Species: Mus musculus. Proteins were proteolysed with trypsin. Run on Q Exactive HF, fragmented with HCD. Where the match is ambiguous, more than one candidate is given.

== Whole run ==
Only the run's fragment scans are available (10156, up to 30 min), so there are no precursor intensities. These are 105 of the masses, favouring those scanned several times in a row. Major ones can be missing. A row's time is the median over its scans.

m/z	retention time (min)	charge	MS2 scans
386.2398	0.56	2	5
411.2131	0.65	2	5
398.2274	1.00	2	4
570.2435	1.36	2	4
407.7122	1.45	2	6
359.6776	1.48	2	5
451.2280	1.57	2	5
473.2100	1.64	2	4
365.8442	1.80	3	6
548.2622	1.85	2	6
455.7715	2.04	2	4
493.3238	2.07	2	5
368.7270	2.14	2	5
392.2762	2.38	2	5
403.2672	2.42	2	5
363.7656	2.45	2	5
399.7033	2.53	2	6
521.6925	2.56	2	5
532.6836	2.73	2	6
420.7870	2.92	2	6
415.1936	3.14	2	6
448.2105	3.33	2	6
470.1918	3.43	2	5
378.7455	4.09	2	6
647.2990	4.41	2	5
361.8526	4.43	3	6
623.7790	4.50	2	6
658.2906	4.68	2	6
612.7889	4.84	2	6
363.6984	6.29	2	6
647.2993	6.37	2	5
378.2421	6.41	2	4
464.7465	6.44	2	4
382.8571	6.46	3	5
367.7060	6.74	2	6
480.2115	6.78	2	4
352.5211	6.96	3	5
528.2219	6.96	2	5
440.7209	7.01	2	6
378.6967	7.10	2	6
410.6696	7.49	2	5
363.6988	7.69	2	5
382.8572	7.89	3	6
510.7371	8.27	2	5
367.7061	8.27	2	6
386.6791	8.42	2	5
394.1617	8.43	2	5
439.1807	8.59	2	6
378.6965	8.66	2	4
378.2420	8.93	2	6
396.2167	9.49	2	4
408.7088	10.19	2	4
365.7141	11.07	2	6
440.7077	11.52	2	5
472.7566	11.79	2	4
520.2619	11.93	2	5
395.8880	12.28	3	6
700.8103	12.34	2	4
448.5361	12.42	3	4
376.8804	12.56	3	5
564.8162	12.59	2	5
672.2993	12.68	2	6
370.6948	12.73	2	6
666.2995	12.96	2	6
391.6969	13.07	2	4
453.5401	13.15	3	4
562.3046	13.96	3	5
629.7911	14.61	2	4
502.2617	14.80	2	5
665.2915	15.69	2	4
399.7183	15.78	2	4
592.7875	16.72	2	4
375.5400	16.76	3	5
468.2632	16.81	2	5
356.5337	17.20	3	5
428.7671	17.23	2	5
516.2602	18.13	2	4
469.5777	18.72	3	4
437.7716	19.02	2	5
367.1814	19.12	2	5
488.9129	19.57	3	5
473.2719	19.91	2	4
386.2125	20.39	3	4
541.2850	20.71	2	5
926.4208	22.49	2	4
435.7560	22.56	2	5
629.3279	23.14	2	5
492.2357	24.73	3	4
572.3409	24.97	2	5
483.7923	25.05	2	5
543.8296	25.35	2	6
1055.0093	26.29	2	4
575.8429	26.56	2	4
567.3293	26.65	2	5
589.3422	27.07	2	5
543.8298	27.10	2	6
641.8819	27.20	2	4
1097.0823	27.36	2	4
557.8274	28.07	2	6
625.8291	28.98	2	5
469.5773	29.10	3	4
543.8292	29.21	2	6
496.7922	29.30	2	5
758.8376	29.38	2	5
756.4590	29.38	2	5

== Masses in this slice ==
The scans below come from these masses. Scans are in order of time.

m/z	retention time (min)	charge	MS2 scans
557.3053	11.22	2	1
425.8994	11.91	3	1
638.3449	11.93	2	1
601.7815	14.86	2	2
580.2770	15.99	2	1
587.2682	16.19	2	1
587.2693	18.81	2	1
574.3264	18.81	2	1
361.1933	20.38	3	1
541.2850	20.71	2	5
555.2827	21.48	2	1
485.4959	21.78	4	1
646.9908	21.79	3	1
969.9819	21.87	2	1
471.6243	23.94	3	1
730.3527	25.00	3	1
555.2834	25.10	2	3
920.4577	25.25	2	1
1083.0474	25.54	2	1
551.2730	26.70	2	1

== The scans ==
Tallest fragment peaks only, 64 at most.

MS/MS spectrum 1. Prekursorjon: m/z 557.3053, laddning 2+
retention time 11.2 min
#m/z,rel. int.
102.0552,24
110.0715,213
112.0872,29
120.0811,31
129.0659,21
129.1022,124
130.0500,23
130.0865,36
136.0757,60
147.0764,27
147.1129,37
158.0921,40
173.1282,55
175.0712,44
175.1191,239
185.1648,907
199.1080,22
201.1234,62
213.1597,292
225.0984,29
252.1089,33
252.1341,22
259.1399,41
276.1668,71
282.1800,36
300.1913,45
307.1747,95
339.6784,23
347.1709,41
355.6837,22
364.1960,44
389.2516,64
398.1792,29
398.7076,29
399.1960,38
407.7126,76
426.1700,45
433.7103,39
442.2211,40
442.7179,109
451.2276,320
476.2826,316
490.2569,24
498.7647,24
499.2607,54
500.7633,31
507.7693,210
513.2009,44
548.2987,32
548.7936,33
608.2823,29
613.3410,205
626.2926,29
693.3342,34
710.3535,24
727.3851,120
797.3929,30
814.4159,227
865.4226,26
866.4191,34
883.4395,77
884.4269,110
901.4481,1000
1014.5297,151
Assigned peaks: 175.1191 (y1); 276.1668 (y2); 389.2516 (y3); 476.2826 (y4); 613.3410 (y5); 307.1747 (y5^2+); 727.3851 (y6); 364.1960 (y6^2+); 814.4159 (y7); 407.7126 (y7^2+); 901.4481 (y8); 451.2276 (y8^2+); 1014.5297 (y9); 507.7693 (y9^2+); 213.1597 (b2); 300.1913 (b3); 158.0921 (y1-17); 259.1399 (y2-17); 710.3535 (y6-17); 355.6837 (y6-17^2+); 797.3929 (y7-17); 398.7076 (y7-18^2+); 399.1960 (y7-17^2+); 883.4395 (y8-18); 884.4269 (y8-17); 442.2211 (y8-18^2+); 442.7179 (y8-17^2+); 498.7647 (y9-18^2+); 499.2607 (y9-17^2+); 282.1800 (b3-18); 185.1648 (a2); 548.2987 (precursor-18^2+); 548.7936 (precursor-17^2+); 147.0764 (internal-SS-28); 173.1282 (internal-LS-28); 175.0712 (internal-SS); 201.1234 (internal-LS); 225.0984 (internal-HS); 252.1089 (internal-NH); 426.1700 (internal-SSNH); 110.0715 (immonium H); 112.0872 (immonium R-17)
Sequence: VLSSNHSLTR
Confidence: 99%

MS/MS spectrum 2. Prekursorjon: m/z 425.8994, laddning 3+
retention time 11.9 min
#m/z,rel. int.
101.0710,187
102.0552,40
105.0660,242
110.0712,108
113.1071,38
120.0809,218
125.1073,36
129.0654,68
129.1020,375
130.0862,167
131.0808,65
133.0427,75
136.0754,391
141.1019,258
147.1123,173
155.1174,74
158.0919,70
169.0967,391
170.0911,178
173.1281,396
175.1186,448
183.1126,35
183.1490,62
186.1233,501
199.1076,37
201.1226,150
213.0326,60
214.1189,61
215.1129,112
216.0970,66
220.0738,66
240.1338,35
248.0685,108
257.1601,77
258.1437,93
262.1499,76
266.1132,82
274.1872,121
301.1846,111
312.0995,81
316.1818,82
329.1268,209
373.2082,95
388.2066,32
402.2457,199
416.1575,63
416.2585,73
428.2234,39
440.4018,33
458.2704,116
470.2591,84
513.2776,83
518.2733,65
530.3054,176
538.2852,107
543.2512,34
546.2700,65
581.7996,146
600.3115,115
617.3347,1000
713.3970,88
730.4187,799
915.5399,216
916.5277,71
Assigned peaks: 175.1186 (y1); 274.1872 (y2); 402.2457 (y3); 530.3054 (y4); 617.3347 (y5); 730.4187 (y6); 915.5399 (y7); 458.2704 (y7^2+); 538.2852 (y8^2+); 581.7996 (y9^2+); 388.2066 (y9^3+); 201.1226 (b2); 546.2700 (b4); 158.0919 (y1-17); 257.1601 (y2-17); 513.2776 (y4-17); 600.3115 (y5-17); 713.3970 (y6-17); 183.1126 (b2-18); 173.1281 (a2); 518.2733 (a4); 216.0970 (internal-SQ); 220.0738 (internal-SC(cam)-28); 248.0685 (internal-SC(cam)); 101.0710 (immonium Q); 133.0427 (immonium C(cam))
Sequence: LSC(cam)K(cam)ISQQVR
Confidence: 90%

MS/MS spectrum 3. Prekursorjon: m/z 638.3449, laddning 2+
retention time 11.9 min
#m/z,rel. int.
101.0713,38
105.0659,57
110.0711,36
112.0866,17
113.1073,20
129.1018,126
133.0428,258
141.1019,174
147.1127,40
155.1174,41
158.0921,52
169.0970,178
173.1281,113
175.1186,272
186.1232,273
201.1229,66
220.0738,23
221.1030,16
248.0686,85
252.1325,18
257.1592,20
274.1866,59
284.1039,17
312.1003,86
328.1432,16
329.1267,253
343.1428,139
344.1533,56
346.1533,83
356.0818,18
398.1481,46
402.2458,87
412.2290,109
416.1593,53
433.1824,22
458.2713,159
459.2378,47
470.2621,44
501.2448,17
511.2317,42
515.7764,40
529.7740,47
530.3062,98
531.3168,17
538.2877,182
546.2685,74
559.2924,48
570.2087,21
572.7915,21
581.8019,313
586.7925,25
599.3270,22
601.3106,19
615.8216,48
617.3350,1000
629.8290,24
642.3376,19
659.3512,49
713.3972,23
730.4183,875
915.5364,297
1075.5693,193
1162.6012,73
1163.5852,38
Same neutral mass as scan 2, at another charge and at about the same time. Recurring here: that scan's y3, y4, y5, y6, y7, y7^2+, y8^2+ and y9^2+.
Assigned peaks: 175.1186 (y1); 274.1866 (y2); 402.2458 (y3); 530.3062 (y4); 617.3350 (y5); 730.4183 (y6); 915.5364 (y7); 458.2713 (y7^2+); 1075.5693 (y8); 538.2877 (y8^2+); 1162.6012 (y9); 581.8019 (y9^2+); 201.1229 (b2); 546.2685 (b4); 659.3512 (b5); 158.0921 (y1-17); 257.1592 (y2-17); 599.3270 (y5-18); 713.3972 (y6-17); 529.7740 (y8-17^2+); 572.7915 (y9-18^2+); 343.1428 (b3-18); 173.1281 (a2); 629.8290 (precursor-17^2+); 220.0738 (internal-SC(cam)-28); 248.0686 (internal-SC(cam)); 344.1533 (internal-SQQ); 346.1533 (internal-C(cam)K(cam)); 433.1824 (internal-SC(cam)K(cam)); 459.2378 (internal-C(cam)K(cam)I); 101.0713 (immonium Q); 112.0866 (immonium R-17); 133.0428 (immonium C(cam))
Sequence: LSC(cam)K(cam)ISQQVR
Confidence: 90%

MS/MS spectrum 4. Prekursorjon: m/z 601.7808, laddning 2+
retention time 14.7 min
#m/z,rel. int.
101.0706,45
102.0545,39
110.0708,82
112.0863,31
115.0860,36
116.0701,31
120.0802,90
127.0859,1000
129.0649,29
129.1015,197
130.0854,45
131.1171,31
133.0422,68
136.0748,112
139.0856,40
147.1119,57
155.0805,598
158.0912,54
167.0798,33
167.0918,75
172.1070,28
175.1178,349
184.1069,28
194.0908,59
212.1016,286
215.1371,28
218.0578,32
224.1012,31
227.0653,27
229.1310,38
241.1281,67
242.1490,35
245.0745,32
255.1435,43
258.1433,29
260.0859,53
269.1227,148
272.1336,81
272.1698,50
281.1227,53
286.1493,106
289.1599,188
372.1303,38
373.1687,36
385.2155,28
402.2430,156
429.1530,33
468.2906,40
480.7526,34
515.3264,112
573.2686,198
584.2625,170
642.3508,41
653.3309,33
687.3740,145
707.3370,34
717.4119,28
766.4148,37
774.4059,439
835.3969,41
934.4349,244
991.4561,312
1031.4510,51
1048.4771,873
Assigned peaks: 175.1178 (y1); 289.1599 (y2); 402.2430 (y3); 515.3264 (y4); 687.3740 (y5); 774.4059 (y6); 934.4349 (y7); 991.4561 (y8); 1048.4771 (y9); 573.2686 (y10^2+); 155.0805 (b2); 212.1016 (b3); 269.1227 (b4); 429.1530 (b5); 158.0912 (y1-17); 272.1336 (y2-17); 385.2155 (y3-17); 1031.4510 (y9-17); 194.0908 (b3-18); 127.0859 (a2); 184.1069 (a3); 241.1281 (a4); 218.0578 (internal-GC(cam)); 260.0859 (internal-SD(cam)); 372.1303 (internal-PGGC(cam)); 373.1687 (internal-SD(cam)L); 112.0863 (immonium R-17); 133.0422 (immonium C(cam))
Sequence: GPGGC(cam)SD(cam)LLNR
Confidence: 90%

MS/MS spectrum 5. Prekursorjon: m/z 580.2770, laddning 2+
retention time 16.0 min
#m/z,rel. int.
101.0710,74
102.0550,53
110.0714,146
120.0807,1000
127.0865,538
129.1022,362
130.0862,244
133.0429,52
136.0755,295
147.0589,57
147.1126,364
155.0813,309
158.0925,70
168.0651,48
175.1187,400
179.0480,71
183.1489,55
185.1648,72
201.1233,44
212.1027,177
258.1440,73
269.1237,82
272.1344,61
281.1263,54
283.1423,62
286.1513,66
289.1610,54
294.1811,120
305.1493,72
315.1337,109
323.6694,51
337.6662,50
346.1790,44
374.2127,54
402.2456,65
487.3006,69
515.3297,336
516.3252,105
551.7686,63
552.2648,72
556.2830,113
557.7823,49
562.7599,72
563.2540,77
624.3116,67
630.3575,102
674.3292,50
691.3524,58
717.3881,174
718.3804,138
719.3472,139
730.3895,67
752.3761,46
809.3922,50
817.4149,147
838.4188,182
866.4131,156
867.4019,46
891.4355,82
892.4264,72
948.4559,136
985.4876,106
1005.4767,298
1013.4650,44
Against scan 4, the neutral mass is about 43.01 Da lighter. Recurring here: scan 4's b2, b3, b4, y1, y2, y3 and y4. Moved by the same mass, divided by the ion's charge: that scan's y7 to 891.4355, y8 to 948.4559, y9 to 1005.4767, y10^2+ to 551.7686.
Assigned peaks: 175.1187 (y1); 289.1610 (y2); 402.2456 (y3); 515.3297 (y4); 630.3575 (y5); 717.3881 (y6); 891.4355 (y7); 948.4559 (y8); 1005.4767 (y9); 551.7686 (y10^2+); 155.0813 (b2); 212.1027 (b3); 269.1237 (b4); 158.0925 (y1-17); 272.1344 (y2-17); 127.0865 (a2)
Sequence: GPGGC(pam)SDLLNR
Confidence: 90%

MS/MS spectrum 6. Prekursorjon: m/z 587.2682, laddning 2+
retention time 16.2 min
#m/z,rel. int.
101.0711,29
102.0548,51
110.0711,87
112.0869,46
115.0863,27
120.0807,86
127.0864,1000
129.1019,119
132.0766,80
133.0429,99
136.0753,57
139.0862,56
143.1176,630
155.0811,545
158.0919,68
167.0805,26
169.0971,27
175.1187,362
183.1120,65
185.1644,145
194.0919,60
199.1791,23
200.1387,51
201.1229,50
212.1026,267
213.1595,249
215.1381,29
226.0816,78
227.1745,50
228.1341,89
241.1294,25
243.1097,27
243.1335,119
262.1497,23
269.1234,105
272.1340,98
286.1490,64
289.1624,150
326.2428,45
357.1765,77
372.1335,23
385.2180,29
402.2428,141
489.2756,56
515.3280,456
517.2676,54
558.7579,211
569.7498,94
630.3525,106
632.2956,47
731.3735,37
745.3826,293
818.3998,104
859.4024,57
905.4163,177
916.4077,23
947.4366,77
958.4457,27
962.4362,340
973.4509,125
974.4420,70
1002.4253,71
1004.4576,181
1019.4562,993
Against scan 4, the neutral mass is about 29.03 Da lighter. Shared peaks include that scan's b2, b3, b4, y1, y2, y3 and y4. Moved by the same mass, divided by the ion's charge: scan 4's y6 to 745.3826, y7 to 905.4163, y8 to 962.4362, y9 to 1019.4562, y10^2+ to 558.7579.
Assigned peaks: 175.1187 (y1); 289.1624 (y2); 402.2428 (y3); 515.3280 (y4); 630.3525 (y5); 745.3826 (y6); 905.4163 (y7); 962.4362 (y8); 1019.4562 (y9); 558.7579 (y10^2+); 155.0811 (b2); 212.1026 (b3); 269.1234 (b4); 158.0919 (y1-17); 272.1340 (y2-17); 385.2180 (y3-17); 1002.4253 (y9-17); 194.0919 (b3-18); 127.0864 (a2); 241.1294 (a4); 199.1791 (internal-LL-28); 200.1387 (internal-LN-28); 227.1745 (internal-LL); 228.1341 (internal-LN); 372.1335 (internal-PGGC(cam)); 112.0869 (immonium R-17); 133.0429 (immonium C(cam))
Sequence: GPGGC(cam)S(fo)DLLNR
Confidence: 90%

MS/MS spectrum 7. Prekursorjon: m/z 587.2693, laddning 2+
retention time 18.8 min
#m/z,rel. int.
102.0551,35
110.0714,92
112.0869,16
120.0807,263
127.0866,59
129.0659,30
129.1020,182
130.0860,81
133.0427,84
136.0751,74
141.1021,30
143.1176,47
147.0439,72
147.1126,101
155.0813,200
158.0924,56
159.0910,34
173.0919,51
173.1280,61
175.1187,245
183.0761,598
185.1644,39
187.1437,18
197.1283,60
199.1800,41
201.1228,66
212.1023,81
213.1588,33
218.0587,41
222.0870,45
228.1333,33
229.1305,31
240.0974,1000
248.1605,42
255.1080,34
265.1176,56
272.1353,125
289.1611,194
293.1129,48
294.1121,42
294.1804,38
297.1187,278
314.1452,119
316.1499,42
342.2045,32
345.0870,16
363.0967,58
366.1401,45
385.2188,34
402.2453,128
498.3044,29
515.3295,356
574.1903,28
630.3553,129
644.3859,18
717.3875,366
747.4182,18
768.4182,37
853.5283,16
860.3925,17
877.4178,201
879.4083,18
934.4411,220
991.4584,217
Same precursor as scan 6, but 3 min later. A modification may sit on another residue here, which would move the fragments between the two sites. The peaks in common include scan 6's y1, y2, y3, y4 and y5.
Assigned peaks: 175.1187 (y1); 289.1611 (y2); 402.2453 (y3); 515.3295 (y4); 630.3553 (y5); 717.3875 (y6); 877.4178 (y7); 934.4411 (y8); 991.4584 (y9); 183.0761 (b2); 240.0974 (b3); 297.1187 (b4); 158.0924 (y1-17); 272.1353 (y2-17); 385.2188 (y3-17); 498.3044 (y4-17); 860.3925 (y7-17); 222.0870 (b3-18); 155.0813 (a2); 212.1023 (a3); 218.0587 (internal-GC(cam)); 228.1333 (internal-LN); 316.1499 (internal-SDL); 342.2045 (internal-DLL); 345.0870 (internal-C(cam)SD-18); 363.0967 (internal-C(cam)SD); 574.1903 (internal-PGGC(cam)SD); 112.0869 (immonium R-17); 133.0427 (immonium C(cam))
Sequence: (fo)-GPGGC(cam)SDLLNR
Confidence: 90%

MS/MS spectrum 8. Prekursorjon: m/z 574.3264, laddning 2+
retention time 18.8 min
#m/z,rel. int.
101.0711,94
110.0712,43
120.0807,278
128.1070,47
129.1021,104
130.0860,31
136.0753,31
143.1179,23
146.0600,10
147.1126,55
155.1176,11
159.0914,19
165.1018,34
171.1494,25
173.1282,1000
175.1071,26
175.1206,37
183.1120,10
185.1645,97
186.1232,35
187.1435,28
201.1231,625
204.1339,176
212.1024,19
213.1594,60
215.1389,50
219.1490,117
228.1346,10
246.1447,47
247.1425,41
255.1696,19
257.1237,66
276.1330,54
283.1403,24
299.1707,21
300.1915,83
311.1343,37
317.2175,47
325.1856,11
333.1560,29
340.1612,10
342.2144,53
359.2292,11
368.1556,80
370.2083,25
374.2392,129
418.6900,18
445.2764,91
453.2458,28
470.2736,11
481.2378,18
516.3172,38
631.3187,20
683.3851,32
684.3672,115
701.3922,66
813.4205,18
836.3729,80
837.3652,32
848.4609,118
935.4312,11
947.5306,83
Assigned peaks: 147.1126 (y1); 204.1339 (y2); 317.2175 (y3); 374.2392 (y4); 445.2764 (y5); 516.3172 (y6); 701.3922 (y8); 848.4609 (y9); 947.5306 (y10); 201.1231 (b2); 300.1915 (b3); 129.1021 (y1-18); 130.0860 (y1-17); 186.1232 (y2-18); 684.3672 (y8-17); 183.1120 (b2-18); 813.4205 (b9-18); 173.1282 (a2); 219.1490 (internal-VF-28); 228.1346 (internal-GIG); 247.1425 (internal-VF); 257.1237 (internal-QGA); 276.1330 (internal-FQ); 299.1707 (internal-AGIG); 333.1560 (internal-FQG); 101.0711 (immonium Q); 120.0807 (immonium F)
Sequence: TVVFQGAAGIGK
Confidence: 99%

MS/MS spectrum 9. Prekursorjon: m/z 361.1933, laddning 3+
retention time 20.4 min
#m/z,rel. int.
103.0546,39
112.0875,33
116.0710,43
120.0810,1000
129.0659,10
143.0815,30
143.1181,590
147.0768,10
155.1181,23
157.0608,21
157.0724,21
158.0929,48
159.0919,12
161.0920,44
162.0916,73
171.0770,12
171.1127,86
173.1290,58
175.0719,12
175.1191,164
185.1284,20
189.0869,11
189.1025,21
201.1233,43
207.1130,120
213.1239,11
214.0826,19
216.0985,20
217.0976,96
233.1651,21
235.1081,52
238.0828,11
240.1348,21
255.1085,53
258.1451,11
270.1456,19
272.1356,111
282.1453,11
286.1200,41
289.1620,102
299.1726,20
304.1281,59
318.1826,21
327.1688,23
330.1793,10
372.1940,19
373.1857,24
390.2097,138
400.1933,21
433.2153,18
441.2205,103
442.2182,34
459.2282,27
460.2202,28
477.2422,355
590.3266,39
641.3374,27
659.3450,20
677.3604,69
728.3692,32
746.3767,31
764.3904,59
Assigned peaks: 175.1191 (y1); 289.1620 (y2); 390.2097 (y3); 477.2422 (y4); 590.3266 (y5); 677.3604 (y6); 764.3904 (y7); 171.1127 (b2); 318.1826 (b3); 158.0929 (y1-17); 272.1356 (y2-17); 373.1857 (y3-17); 459.2282 (y4-18); 460.2202 (y4-17); 659.3450 (y6-18); 330.1793 (y6-18^2+); 746.3767 (y7-18); 143.1181 (a2); 147.0768 (internal-SS-28); 157.0608 (internal-SS-18); 161.0920 (internal-ST-28); 171.0770 (internal-ST-18); 173.1290 (internal-SL-28); 175.0719 (internal-SS); 189.0869 (internal-ST); 201.1233 (internal-SL); 207.1130 (internal-FS-28); 216.0985 (internal-TN); 217.0976 (internal-FS-18); 235.1081 (internal-FS); 112.0875 (immonium R-17); 120.0810 (immonium F)
Sequence: GLFSSLSTNR
Confidence: 99%

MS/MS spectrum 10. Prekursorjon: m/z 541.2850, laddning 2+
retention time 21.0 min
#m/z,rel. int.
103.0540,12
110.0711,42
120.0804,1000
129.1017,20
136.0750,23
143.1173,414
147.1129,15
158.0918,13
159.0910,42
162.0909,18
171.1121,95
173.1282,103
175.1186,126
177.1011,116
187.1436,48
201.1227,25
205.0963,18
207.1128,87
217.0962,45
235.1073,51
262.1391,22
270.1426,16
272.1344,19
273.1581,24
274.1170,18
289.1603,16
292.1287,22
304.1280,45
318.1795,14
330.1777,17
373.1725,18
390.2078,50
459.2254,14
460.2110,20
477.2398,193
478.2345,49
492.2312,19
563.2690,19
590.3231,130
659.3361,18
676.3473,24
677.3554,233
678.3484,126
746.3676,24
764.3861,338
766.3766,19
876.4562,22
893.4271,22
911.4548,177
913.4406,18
The same neutral mass as scan 9, at another charge. Shared peaks include that scan's b3, y1, y2, y3, y4, y5, y6 and y7.
Assigned peaks: 175.1186 (y1); 289.1603 (y2); 390.2078 (y3); 477.2398 (y4); 590.3231 (y5); 677.3554 (y6); 764.3861 (y7); 911.4548 (y8); 171.1121 (b2); 318.1795 (b3); 158.0918 (y1-17); 272.1344 (y2-17); 459.2254 (y4-18); 460.2110 (y4-17); 330.1777 (y6-18^2+); 143.1173 (a2); 173.1282 (internal-SL-28); 201.1227 (internal-SL); 207.1128 (internal-FS-28); 217.0962 (internal-FS-18); 235.1073 (internal-FS); 120.0804 (immonium F)
Sequence: GLFSSLSTNR
Confidence: 99%

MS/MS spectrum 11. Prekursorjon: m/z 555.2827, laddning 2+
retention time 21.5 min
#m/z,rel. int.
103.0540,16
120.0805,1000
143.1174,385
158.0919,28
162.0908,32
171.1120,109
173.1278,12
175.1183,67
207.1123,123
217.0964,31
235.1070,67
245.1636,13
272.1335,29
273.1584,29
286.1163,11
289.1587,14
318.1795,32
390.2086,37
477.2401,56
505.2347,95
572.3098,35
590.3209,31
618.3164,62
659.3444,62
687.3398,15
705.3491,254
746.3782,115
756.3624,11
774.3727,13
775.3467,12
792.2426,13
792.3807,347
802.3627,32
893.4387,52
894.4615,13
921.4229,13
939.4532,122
Assigned peaks: 175.1183 (y1); 289.1587 (y2); 390.2086 (y3); 505.2347 (y4); 618.3164 (y5); 705.3491 (y6); 792.3807 (y7); 939.4532 (y8); 171.1120 (b2); 318.1795 (b3); 158.0919 (y1-17); 272.1335 (y2-17); 687.3398 (y6-18); 774.3727 (y7-18); 775.3467 (y7-17); 143.1174 (a2); 207.1123 (internal-FS-28); 217.0964 (internal-FS-18); 235.1070 (internal-FS); 120.0805 (immonium F)
Sequence: GLFSSLS(fo)TNR
Confidence: 45%
Close rivals: GLFSS(fo)LSTNR, 40%

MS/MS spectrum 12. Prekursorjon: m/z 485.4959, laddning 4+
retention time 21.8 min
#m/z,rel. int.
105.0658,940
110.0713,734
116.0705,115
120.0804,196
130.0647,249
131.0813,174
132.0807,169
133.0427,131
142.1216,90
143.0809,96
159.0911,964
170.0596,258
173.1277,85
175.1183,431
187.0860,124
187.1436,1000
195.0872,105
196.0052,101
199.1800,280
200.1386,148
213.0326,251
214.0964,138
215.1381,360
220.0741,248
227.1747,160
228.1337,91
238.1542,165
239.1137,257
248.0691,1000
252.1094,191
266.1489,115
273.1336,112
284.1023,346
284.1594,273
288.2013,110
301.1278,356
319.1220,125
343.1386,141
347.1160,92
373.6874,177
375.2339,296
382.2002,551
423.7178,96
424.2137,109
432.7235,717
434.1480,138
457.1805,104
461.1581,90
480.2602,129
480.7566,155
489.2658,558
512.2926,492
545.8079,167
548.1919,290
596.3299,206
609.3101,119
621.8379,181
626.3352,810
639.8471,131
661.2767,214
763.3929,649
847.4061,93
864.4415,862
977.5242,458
Assigned peaks: 175.1183 (y1); 288.2013 (y2); 375.2339 (y3); 512.2926 (y4); 626.3352 (y5); 763.3929 (y6); 382.2002 (y6^2+); 864.4415 (y7); 432.7235 (y7^2+); 977.5242 (y8); 489.2658 (y8^2+); 545.8079 (y9^2+); 596.3299 (y10^2+); 639.8471 (y11^2+); 248.0691 (b2); 434.1480 (b3); 548.1919 (b4); 661.2767 (b5); 609.3101 (y5-17); 373.6874 (y6-17^2+); 847.4061 (y7-17); 423.7178 (y7-18^2+); 424.2137 (y7-17^2+); 480.2602 (y8-18^2+); 480.7566 (y8-17^2+); 220.0741 (a2); 187.1436 (internal-TI-28); 199.1800 (internal-IL-28); 200.1386 (internal-NL-28); 215.1381 (internal-TI); 227.1747 (internal-IL); 228.1337 (internal-NL); 239.1137 (internal-TH); 252.1094 (internal-HN); 273.1336 (internal-WN-28); 301.1278 (internal-WN); 319.1220 (internal-C(cam)W-28); 347.1160 (internal-C(cam)W); 461.1581 (internal-C(cam)WN); 110.0713 (immonium H); 133.0427 (immonium C(cam)); 159.0911 (immonium W)
Sequence: SC(cam)WNLSTILTHNHSLR
Confidence: 99%

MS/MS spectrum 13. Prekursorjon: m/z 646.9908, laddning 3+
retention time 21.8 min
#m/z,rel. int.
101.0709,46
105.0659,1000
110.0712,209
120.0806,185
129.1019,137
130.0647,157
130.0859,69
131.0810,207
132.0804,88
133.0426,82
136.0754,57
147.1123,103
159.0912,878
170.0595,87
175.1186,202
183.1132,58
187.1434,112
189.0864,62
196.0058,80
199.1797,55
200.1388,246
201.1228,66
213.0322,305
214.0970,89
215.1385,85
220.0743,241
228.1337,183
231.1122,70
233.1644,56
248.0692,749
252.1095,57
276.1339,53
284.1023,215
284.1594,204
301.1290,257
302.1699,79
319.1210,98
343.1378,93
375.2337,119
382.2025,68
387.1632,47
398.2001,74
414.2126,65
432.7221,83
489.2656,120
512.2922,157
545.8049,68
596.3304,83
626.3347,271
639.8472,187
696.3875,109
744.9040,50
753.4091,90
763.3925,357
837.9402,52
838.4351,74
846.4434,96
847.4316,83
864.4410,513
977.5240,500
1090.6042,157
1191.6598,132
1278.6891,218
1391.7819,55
The same neutral mass as scan 12, in a different charge state and at about the same time. Shared peaks include scan 12's y6^2+, y7, y7^2+, y8, y8^2+, y9^2+, y10^2+ and y11^2+.
Assigned peaks: 175.1186 (y1); 375.2337 (y3); 512.2922 (y4); 626.3347 (y5); 763.3925 (y6); 382.2025 (y6^2+); 864.4410 (y7); 432.7221 (y7^2+); 977.5240 (y8); 489.2656 (y8^2+); 1090.6042 (y9); 545.8049 (y9^2+); 1191.6598 (y10); 596.3304 (y10^2+); 1278.6891 (y11); 639.8472 (y11^2+); 1391.7819 (y12); 696.3875 (y12^2+); 753.4091 (y13^2+); 846.4434 (y14^2+); 248.0692 (b2); 744.9040 (y13-17^2+); 837.9402 (y14-17^2+); 220.0743 (a2); 183.1132 (internal-LS-18); 187.1434 (internal-TI-28); 189.0864 (internal-ST); 200.1388 (internal-NL-28); 201.1228 (internal-LS); 215.1385 (internal-TI); 228.1337 (internal-NL); 252.1095 (internal-HN); 284.1594 (internal-LST-18); 301.1290 (internal-WN); 302.1699 (internal-LST); 414.2126 (internal-WNL); 110.0712 (immonium H); 133.0426 (immonium C(cam)); 159.0912 (immonium W); 838.4351 (y14-17^2+ M+1)
Sequence: SC(cam)WNLSTILTHNHSLR
Confidence: 99%

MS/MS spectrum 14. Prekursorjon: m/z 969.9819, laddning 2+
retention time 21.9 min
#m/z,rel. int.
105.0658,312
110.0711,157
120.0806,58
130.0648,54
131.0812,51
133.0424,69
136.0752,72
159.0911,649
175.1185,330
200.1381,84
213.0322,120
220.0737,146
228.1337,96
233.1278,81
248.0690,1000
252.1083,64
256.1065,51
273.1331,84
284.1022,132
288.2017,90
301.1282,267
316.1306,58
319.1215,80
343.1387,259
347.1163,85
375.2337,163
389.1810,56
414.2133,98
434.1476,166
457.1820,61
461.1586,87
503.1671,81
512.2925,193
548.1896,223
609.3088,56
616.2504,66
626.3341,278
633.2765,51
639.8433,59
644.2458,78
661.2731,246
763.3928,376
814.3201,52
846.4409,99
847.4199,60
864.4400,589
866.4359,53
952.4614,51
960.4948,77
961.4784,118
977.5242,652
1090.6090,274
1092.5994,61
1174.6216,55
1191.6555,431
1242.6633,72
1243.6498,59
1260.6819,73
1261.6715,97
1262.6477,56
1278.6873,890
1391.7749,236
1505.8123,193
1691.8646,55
The same neutral mass as scan 13, in a different charge state and at about the same time. Recurring here: scan 13's y7, y8, y9, y10, y11, y11^2+, y12 and y14^2+.
Assigned peaks: 175.1185 (y1); 288.2017 (y2); 375.2337 (y3); 512.2925 (y4); 626.3341 (y5); 763.3928 (y6); 864.4400 (y7); 977.5242 (y8); 1090.6090 (y9); 1191.6555 (y10); 1278.6873 (y11); 639.8433 (y11^2+); 1391.7749 (y12); 1505.8123 (y13); 846.4409 (y14^2+); 248.0690 (b2); 434.1476 (b3); 548.1896 (b4); 661.2731 (b5); 609.3088 (y5-17); 847.4199 (y7-17); 960.4948 (y8-17); 1174.6216 (y10-17); 1260.6819 (y11-18); 644.2458 (b5-17); 220.0737 (a2); 633.2765 (a5); 200.1381 (internal-NL-28); 228.1337 (internal-NL); 252.1083 (internal-HN); 273.1331 (internal-WN-28); 301.1282 (internal-WN); 319.1215 (internal-C(cam)W-28); 347.1163 (internal-C(cam)W); 414.2133 (internal-WNL); 461.1586 (internal-C(cam)WN); 110.0711 (immonium H); 133.0424 (immonium C(cam)); 159.0911 (immonium W)
Sequence: SC(cam)WNLSTILTHNHSLR
Confidence: 99%

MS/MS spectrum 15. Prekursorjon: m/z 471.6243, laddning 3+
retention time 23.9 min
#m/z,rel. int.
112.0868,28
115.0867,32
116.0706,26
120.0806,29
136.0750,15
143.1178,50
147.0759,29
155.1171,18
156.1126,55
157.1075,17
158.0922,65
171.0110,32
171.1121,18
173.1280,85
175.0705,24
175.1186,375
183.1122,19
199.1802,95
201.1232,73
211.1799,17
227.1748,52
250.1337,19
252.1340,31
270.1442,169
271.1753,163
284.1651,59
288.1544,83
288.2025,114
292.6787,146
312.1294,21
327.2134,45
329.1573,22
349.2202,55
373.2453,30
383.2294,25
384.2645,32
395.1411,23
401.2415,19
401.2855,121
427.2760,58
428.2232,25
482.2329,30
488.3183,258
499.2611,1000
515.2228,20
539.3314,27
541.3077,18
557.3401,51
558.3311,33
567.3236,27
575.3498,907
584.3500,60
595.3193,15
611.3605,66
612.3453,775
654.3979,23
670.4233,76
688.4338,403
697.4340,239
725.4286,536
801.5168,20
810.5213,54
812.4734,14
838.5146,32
Assigned peaks: 175.1186 (y1); 288.2025 (y2); 401.2855 (y3); 488.3183 (y4); 575.3498 (y5); 688.4338 (y6); 801.5168 (y7); 171.1121 (b2); 327.2134 (b3); 499.2611 (b5); 250.1337 (b5^2+); 612.3453 (b6); 725.4286 (b7); 838.5146 (b8); 157.1075 (y1-18); 158.0922 (y1-17); 271.1753 (y2-17); 557.3401 (y5-18); 670.4233 (y6-18); 482.2329 (b5-17); 595.3193 (b6-17); 611.3605 (b12-17^2+); 143.1178 (a2); 584.3500 (a6); 697.4340 (a7); 810.5213 (a8); 147.0759 (internal-SS-28); 173.1280 (internal-LS-28); 175.0705 (internal-SS); 183.1122 (internal-LS-18); 199.1802 (internal-IL-28); 201.1232 (internal-LS); 227.1748 (internal-IL); 270.1442 (internal-LSS-18); 288.1544 (internal-LSS); 329.1573 (internal-RGD); 401.2415 (internal-LLSS); 428.2232 (internal-VRGD); 112.0868 (immonium R-17)
Sequence: AVRGDILLSSLIR
Confidence: 99%

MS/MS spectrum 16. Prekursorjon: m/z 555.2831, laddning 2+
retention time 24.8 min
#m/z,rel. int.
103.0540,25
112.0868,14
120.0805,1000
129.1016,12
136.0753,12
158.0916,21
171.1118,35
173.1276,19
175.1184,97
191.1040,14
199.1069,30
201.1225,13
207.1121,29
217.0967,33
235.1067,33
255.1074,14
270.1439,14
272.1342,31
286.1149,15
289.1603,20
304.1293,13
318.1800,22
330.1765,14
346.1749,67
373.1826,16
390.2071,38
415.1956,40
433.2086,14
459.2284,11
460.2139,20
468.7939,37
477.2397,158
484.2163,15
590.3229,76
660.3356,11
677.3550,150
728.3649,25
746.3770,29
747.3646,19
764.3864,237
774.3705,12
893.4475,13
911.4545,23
Against scan 9, the neutral mass is about 27.99 Da heavier. Recurring here: scan 9's y1, y2, y3, y4, y5, y6 and y7. Moved by the same mass: that scan's b2 to 199.1069, b3 to 346.1749.
Assigned peaks: 175.1184 (y1); 289.1603 (y2); 390.2071 (y3); 477.2397 (y4); 590.3229 (y5); 677.3550 (y6); 764.3864 (y7); 911.4545 (y8); 199.1069 (b2); 346.1749 (b3); 433.2086 (b4); 158.0916 (y1-17); 272.1342 (y2-17); 373.1826 (y3-17); 459.2284 (y4-18); 460.2139 (y4-17); 330.1765 (y6-18^2+); 746.3770 (y7-18); 747.3646 (y7-17); 893.4475 (y8-18); 415.1956 (b4-18); 171.1118 (a2); 318.1800 (a3); 173.1276 (internal-SL-28); 201.1225 (internal-SL); 207.1121 (internal-FS-28); 217.0967 (internal-FS-18); 235.1067 (internal-FS); 112.0868 (immonium R-17); 120.0805 (immonium F)
Sequence: (fo)-GLFSSLSTNR
Confidence: 90%

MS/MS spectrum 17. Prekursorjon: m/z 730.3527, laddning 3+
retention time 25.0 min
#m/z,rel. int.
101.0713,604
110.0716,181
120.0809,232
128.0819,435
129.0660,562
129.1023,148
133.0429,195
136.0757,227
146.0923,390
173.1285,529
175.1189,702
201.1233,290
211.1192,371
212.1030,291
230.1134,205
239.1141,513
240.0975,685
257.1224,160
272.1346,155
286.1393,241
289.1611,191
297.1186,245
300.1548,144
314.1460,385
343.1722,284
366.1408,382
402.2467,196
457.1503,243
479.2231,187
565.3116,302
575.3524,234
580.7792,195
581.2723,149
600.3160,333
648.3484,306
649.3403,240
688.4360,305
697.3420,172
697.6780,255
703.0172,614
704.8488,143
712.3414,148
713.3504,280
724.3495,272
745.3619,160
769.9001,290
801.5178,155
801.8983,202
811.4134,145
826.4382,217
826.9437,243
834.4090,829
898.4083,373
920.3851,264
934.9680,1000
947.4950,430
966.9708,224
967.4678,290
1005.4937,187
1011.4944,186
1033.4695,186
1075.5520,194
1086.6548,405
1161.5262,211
Assigned peaks: 175.1189 (y1); 289.1611 (y2); 402.2467 (y3); 565.3116 (y4); 712.3414 (y5); 920.3851 (y7); 1033.4695 (y8); 1161.5262 (y9); 581.2723 (y9^2+); 745.3619 (y12^2+); 801.8983 (y13^2+); 966.9708 (y16^2+); 257.1224 (b2); 314.1460 (b3); 272.1346 (y2-17); 648.3484 (y5-64); 769.9001 (y13-64^2+); 934.9680 (y16-64^2+); 239.1141 (b2-18); 240.0975 (b2-17); 297.1186 (b3-17); 457.1503 (b4-17); 898.4083 (b8-17); 1011.4944 (b9-17); 101.0713 (a1); 724.3495 (precursor-18^3+); 133.0429 (immonium C(cam)); 136.0757 (immonium Y); 967.4678 (y16^2+ M+1)
Sequence: QQGC(cam)LLQSLQLGEM(ox)YLNR + a sodium ion in place of a proton (+21.982 Da) (site open)
Confidence: 90%

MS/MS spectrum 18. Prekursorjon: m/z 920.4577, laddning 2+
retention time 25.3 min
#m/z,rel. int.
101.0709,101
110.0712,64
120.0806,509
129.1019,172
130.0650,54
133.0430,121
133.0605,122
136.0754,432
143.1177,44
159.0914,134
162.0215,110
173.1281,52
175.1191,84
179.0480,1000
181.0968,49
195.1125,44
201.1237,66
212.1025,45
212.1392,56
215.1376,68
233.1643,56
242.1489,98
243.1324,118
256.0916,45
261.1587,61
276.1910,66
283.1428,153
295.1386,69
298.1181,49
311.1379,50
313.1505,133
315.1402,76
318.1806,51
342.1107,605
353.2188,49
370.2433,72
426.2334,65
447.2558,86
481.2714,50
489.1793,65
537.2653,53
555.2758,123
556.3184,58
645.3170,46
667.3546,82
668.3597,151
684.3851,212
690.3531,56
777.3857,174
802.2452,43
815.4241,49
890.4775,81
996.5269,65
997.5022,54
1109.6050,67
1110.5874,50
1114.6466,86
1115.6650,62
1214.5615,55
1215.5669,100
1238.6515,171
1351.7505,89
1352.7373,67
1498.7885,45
Assigned peaks: 179.0480 (y1); 342.1107 (y2); 489.1793 (y3); 370.2433 (b3); 556.3184 (b4); 684.3851 (b5); 996.5269 (b8); 1109.6050 (b9); 1238.6515 (b10); 1498.7885 (b12); 353.2188 (b3-17); 667.3546 (b5-17); 215.1376 (internal-LE-28); 233.1643 (internal-LF-28); 242.1489 (internal-LQ); 243.1324 (internal-LE); 261.1587 (internal-LF); 283.1428 (internal-FY-28); 295.1386 (internal-QPS-18); 311.1379 (internal-FY); 313.1505 (internal-QPS); 426.2334 (internal-PSQL); 555.2758 (internal-PSQLE); 668.3597 (internal-PSQLEL); 101.0709 (immonium Q); 120.0806 (immonium F); 133.0430 (immonium C(cam)); 136.0754 (immonium Y); 159.0914 (immonium W)
Sequence: KLQWQPSQLELFYC(cam)
Confidence: 99%

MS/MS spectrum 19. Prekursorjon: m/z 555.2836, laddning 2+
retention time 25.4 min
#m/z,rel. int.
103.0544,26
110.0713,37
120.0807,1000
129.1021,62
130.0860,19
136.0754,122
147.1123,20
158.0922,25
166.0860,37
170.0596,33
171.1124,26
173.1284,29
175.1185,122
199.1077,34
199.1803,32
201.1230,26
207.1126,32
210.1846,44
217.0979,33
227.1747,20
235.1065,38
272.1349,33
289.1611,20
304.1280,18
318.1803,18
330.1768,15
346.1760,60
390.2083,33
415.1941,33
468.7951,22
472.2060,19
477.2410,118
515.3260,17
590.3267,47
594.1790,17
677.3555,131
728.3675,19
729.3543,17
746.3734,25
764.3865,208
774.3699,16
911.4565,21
Same precursor as scan 16. Shared peaks include that scan's y1, y2, y3, y4, y5, y6, y7 and y8.
Assigned peaks: 175.1185 (y1); 289.1611 (y2); 390.2083 (y3); 477.2410 (y4); 590.3267 (y5); 677.3555 (y6); 764.3865 (y7); 911.4565 (y8); 199.1077 (b2); 346.1760 (b3); 158.0922 (y1-17); 272.1349 (y2-17); 330.1768 (y6-18^2+); 746.3734 (y7-18); 415.1941 (b4-18); 171.1124 (a2); 318.1803 (a3); 173.1284 (internal-SL-28); 201.1230 (internal-SL); 207.1126 (internal-FS-28); 217.0979 (internal-FS-18); 235.1065 (internal-FS); 120.0807 (immonium F)
Sequence: (fo)-GLFSSLSTNR
Confidence: 85%

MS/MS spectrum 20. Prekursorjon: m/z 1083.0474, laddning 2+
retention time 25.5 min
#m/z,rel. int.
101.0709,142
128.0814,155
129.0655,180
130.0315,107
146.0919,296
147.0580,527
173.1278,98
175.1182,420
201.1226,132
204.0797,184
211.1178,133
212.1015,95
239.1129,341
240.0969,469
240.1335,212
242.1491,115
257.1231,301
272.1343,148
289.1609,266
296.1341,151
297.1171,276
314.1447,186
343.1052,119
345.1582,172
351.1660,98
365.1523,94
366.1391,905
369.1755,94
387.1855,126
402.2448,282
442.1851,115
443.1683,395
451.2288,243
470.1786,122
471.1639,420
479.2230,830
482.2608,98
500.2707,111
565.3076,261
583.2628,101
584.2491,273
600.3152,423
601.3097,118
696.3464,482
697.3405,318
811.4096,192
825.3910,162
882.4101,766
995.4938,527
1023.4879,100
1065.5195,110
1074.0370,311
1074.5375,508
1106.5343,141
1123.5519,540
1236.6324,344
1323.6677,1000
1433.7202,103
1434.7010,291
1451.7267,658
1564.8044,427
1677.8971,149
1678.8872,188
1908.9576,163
Relative to scan 17, the neutral mass is about 23.96 Da lighter. Shared peaks include that scan's b2, b3, y1, y2, y3 and y4.
Assigned peaks: 175.1182 (y1); 289.1609 (y2); 402.2448 (y3); 565.3076 (y4); 696.3464 (y5); 825.3910 (y6); 882.4101 (y7); 995.4938 (y8); 1123.5519 (y9); 1236.6324 (y10); 1323.6677 (y11); 1451.7267 (y12); 1564.8044 (y13); 1677.8971 (y14); 1908.9576 (y16); 257.1231 (b2); 314.1447 (b3); 272.1343 (y2-17); 1106.5343 (y9-17); 1433.7202 (y12-18); 1434.7010 (y12-17); 239.1129 (b2-18); 240.0969 (b2-17); 296.1341 (b3-18); 297.1171 (b3-17); 470.1786 (b4-18); 471.1639 (b4-17); 583.2628 (b5-18); 584.2491 (b5-17); 101.0709 (a1); 1074.0370 (precursor-18^2+); 1074.5375 (precursor-17^2+); 173.1278 (internal-SL-28); 201.1226 (internal-SL); 242.1491 (internal-LQ); 345.1582 (internal-GC(pam)L); 1678.8872 (y14 M+1)
Sequence: QQGC(pam)LLQSLQLGEMYLNR
Confidence: 90%

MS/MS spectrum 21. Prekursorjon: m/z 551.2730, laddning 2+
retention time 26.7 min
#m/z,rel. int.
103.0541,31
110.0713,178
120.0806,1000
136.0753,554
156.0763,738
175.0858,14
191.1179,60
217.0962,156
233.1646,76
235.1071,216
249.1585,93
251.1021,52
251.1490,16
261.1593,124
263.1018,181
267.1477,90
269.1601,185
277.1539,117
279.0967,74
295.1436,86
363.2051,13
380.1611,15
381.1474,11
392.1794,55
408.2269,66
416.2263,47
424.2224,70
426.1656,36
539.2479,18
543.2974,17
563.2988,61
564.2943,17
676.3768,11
Assigned peaks: 156.0763 (y1); 269.1601 (y2); 416.2263 (y3); 563.2988 (y4); 676.3768 (y5); 263.1018 (b2); 426.1656 (b3); 539.2479 (b4); 251.1490 (y2-18); 235.1071 (a2); 233.1646 (internal-LF-28); 249.1585 (internal-YL-28); 251.1021 (internal-DY-28); 261.1593 (internal-LF); 267.1477 (internal-FF-28); 277.1539 (internal-YL); 279.0967 (internal-DY); 295.1436 (internal-FF); 392.1794 (internal-DYL); 408.2269 (internal-LFF); 424.2224 (internal-YLF); 110.0713 (immonium H); 120.0806 (immonium F); 136.0753 (immonium Y)
Sequence: FDYLFFIH
Confidence: 99%

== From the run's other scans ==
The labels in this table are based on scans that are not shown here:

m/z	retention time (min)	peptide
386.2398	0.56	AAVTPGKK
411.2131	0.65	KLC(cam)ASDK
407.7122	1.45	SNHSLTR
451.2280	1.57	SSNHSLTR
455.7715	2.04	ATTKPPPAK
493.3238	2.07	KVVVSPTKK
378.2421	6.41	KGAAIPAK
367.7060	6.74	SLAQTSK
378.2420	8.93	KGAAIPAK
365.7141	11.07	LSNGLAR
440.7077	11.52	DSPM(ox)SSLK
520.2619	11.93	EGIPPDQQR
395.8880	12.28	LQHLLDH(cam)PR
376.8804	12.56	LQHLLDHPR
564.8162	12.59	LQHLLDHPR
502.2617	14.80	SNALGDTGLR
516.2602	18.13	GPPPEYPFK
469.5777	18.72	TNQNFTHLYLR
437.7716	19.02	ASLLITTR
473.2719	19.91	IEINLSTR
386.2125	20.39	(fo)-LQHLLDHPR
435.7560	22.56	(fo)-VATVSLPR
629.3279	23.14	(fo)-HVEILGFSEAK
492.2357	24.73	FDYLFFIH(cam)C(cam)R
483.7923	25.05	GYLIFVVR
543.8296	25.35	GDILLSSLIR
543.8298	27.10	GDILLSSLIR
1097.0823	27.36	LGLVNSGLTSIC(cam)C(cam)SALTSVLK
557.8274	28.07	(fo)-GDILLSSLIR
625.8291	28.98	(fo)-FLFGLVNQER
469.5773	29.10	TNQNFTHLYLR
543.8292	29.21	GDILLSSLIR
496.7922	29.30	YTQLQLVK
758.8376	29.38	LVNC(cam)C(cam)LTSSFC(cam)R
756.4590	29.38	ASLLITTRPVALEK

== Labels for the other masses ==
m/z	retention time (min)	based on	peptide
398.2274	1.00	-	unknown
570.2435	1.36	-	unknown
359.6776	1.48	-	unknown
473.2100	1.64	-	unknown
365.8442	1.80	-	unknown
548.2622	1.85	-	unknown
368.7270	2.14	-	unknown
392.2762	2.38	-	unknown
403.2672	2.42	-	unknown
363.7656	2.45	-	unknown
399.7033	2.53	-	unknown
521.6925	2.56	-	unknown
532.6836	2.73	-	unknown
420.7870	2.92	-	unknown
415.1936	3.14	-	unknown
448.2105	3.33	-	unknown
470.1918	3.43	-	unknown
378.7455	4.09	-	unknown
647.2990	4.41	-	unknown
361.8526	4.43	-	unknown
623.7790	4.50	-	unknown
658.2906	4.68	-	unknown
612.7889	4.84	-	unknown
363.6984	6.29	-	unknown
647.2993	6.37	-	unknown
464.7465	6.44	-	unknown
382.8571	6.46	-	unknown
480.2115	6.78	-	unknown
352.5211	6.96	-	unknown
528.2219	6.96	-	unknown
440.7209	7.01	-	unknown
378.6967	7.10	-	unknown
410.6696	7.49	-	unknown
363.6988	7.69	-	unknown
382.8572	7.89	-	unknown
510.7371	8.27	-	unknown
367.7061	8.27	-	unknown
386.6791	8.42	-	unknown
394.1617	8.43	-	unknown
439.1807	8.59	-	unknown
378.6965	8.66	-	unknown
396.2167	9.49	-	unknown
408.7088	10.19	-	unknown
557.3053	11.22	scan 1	VLSSNHSLTR
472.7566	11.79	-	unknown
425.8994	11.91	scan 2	LSC(cam)K(cam)ISQQVR
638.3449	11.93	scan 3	LSC(cam)K(cam)ISQQVR
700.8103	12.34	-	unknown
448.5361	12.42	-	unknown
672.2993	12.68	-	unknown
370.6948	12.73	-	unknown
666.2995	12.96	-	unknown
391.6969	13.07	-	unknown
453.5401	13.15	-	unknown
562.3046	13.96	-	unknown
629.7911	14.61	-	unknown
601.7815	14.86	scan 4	GPGGC(cam)SD(cam)LLNR
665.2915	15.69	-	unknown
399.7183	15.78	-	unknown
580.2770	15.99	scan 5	GPGGC(pam)SDLLNR
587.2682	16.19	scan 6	GPGGC(cam)S(fo)DLLNR
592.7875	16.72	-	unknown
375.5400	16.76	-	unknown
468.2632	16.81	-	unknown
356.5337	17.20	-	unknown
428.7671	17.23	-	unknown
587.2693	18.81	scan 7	(fo)-GPGGC(cam)SDLLNR
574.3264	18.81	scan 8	TVVFQGAAGIGK
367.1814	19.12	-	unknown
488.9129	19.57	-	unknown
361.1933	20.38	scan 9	GLFSSLSTNR
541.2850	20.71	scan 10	GLFSSLSTNR
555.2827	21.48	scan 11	GLFSSLS(fo)TNR (site uncertain)
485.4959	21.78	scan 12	SC(cam)WNLSTILTHNHSLR
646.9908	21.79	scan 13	SC(cam)WNLSTILTHNHSLR
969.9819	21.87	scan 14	SC(cam)WNLSTILTHNHSLR
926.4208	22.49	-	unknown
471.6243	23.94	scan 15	AVRGDILLSSLIR
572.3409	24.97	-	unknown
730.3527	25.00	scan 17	QQGC(cam)LLQSLQLGEM(ox)YLNR with a sodium ion in place of a proton (+21.982 Da); the site is not settled
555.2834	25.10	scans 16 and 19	(fo)-GLFSSLSTNR
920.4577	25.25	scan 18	KLQWQPSQLELFYC(cam)
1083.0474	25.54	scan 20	QQGC(pam)LLQSLQLGEMYLNR
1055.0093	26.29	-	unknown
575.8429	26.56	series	probably an ethoxylated polymer, one of a series 44.026 Da apart in neutral mass
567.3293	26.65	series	probably an ethoxylated polymer, one of a series 44.026 Da apart in neutral mass
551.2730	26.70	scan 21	FDYLFFIH
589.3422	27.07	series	probably an ethoxylated polymer, one of a series 44.026 Da apart in neutral mass
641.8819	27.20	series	probably an ethoxylated polymer, one of a series 44.026 Da apart in neutral mass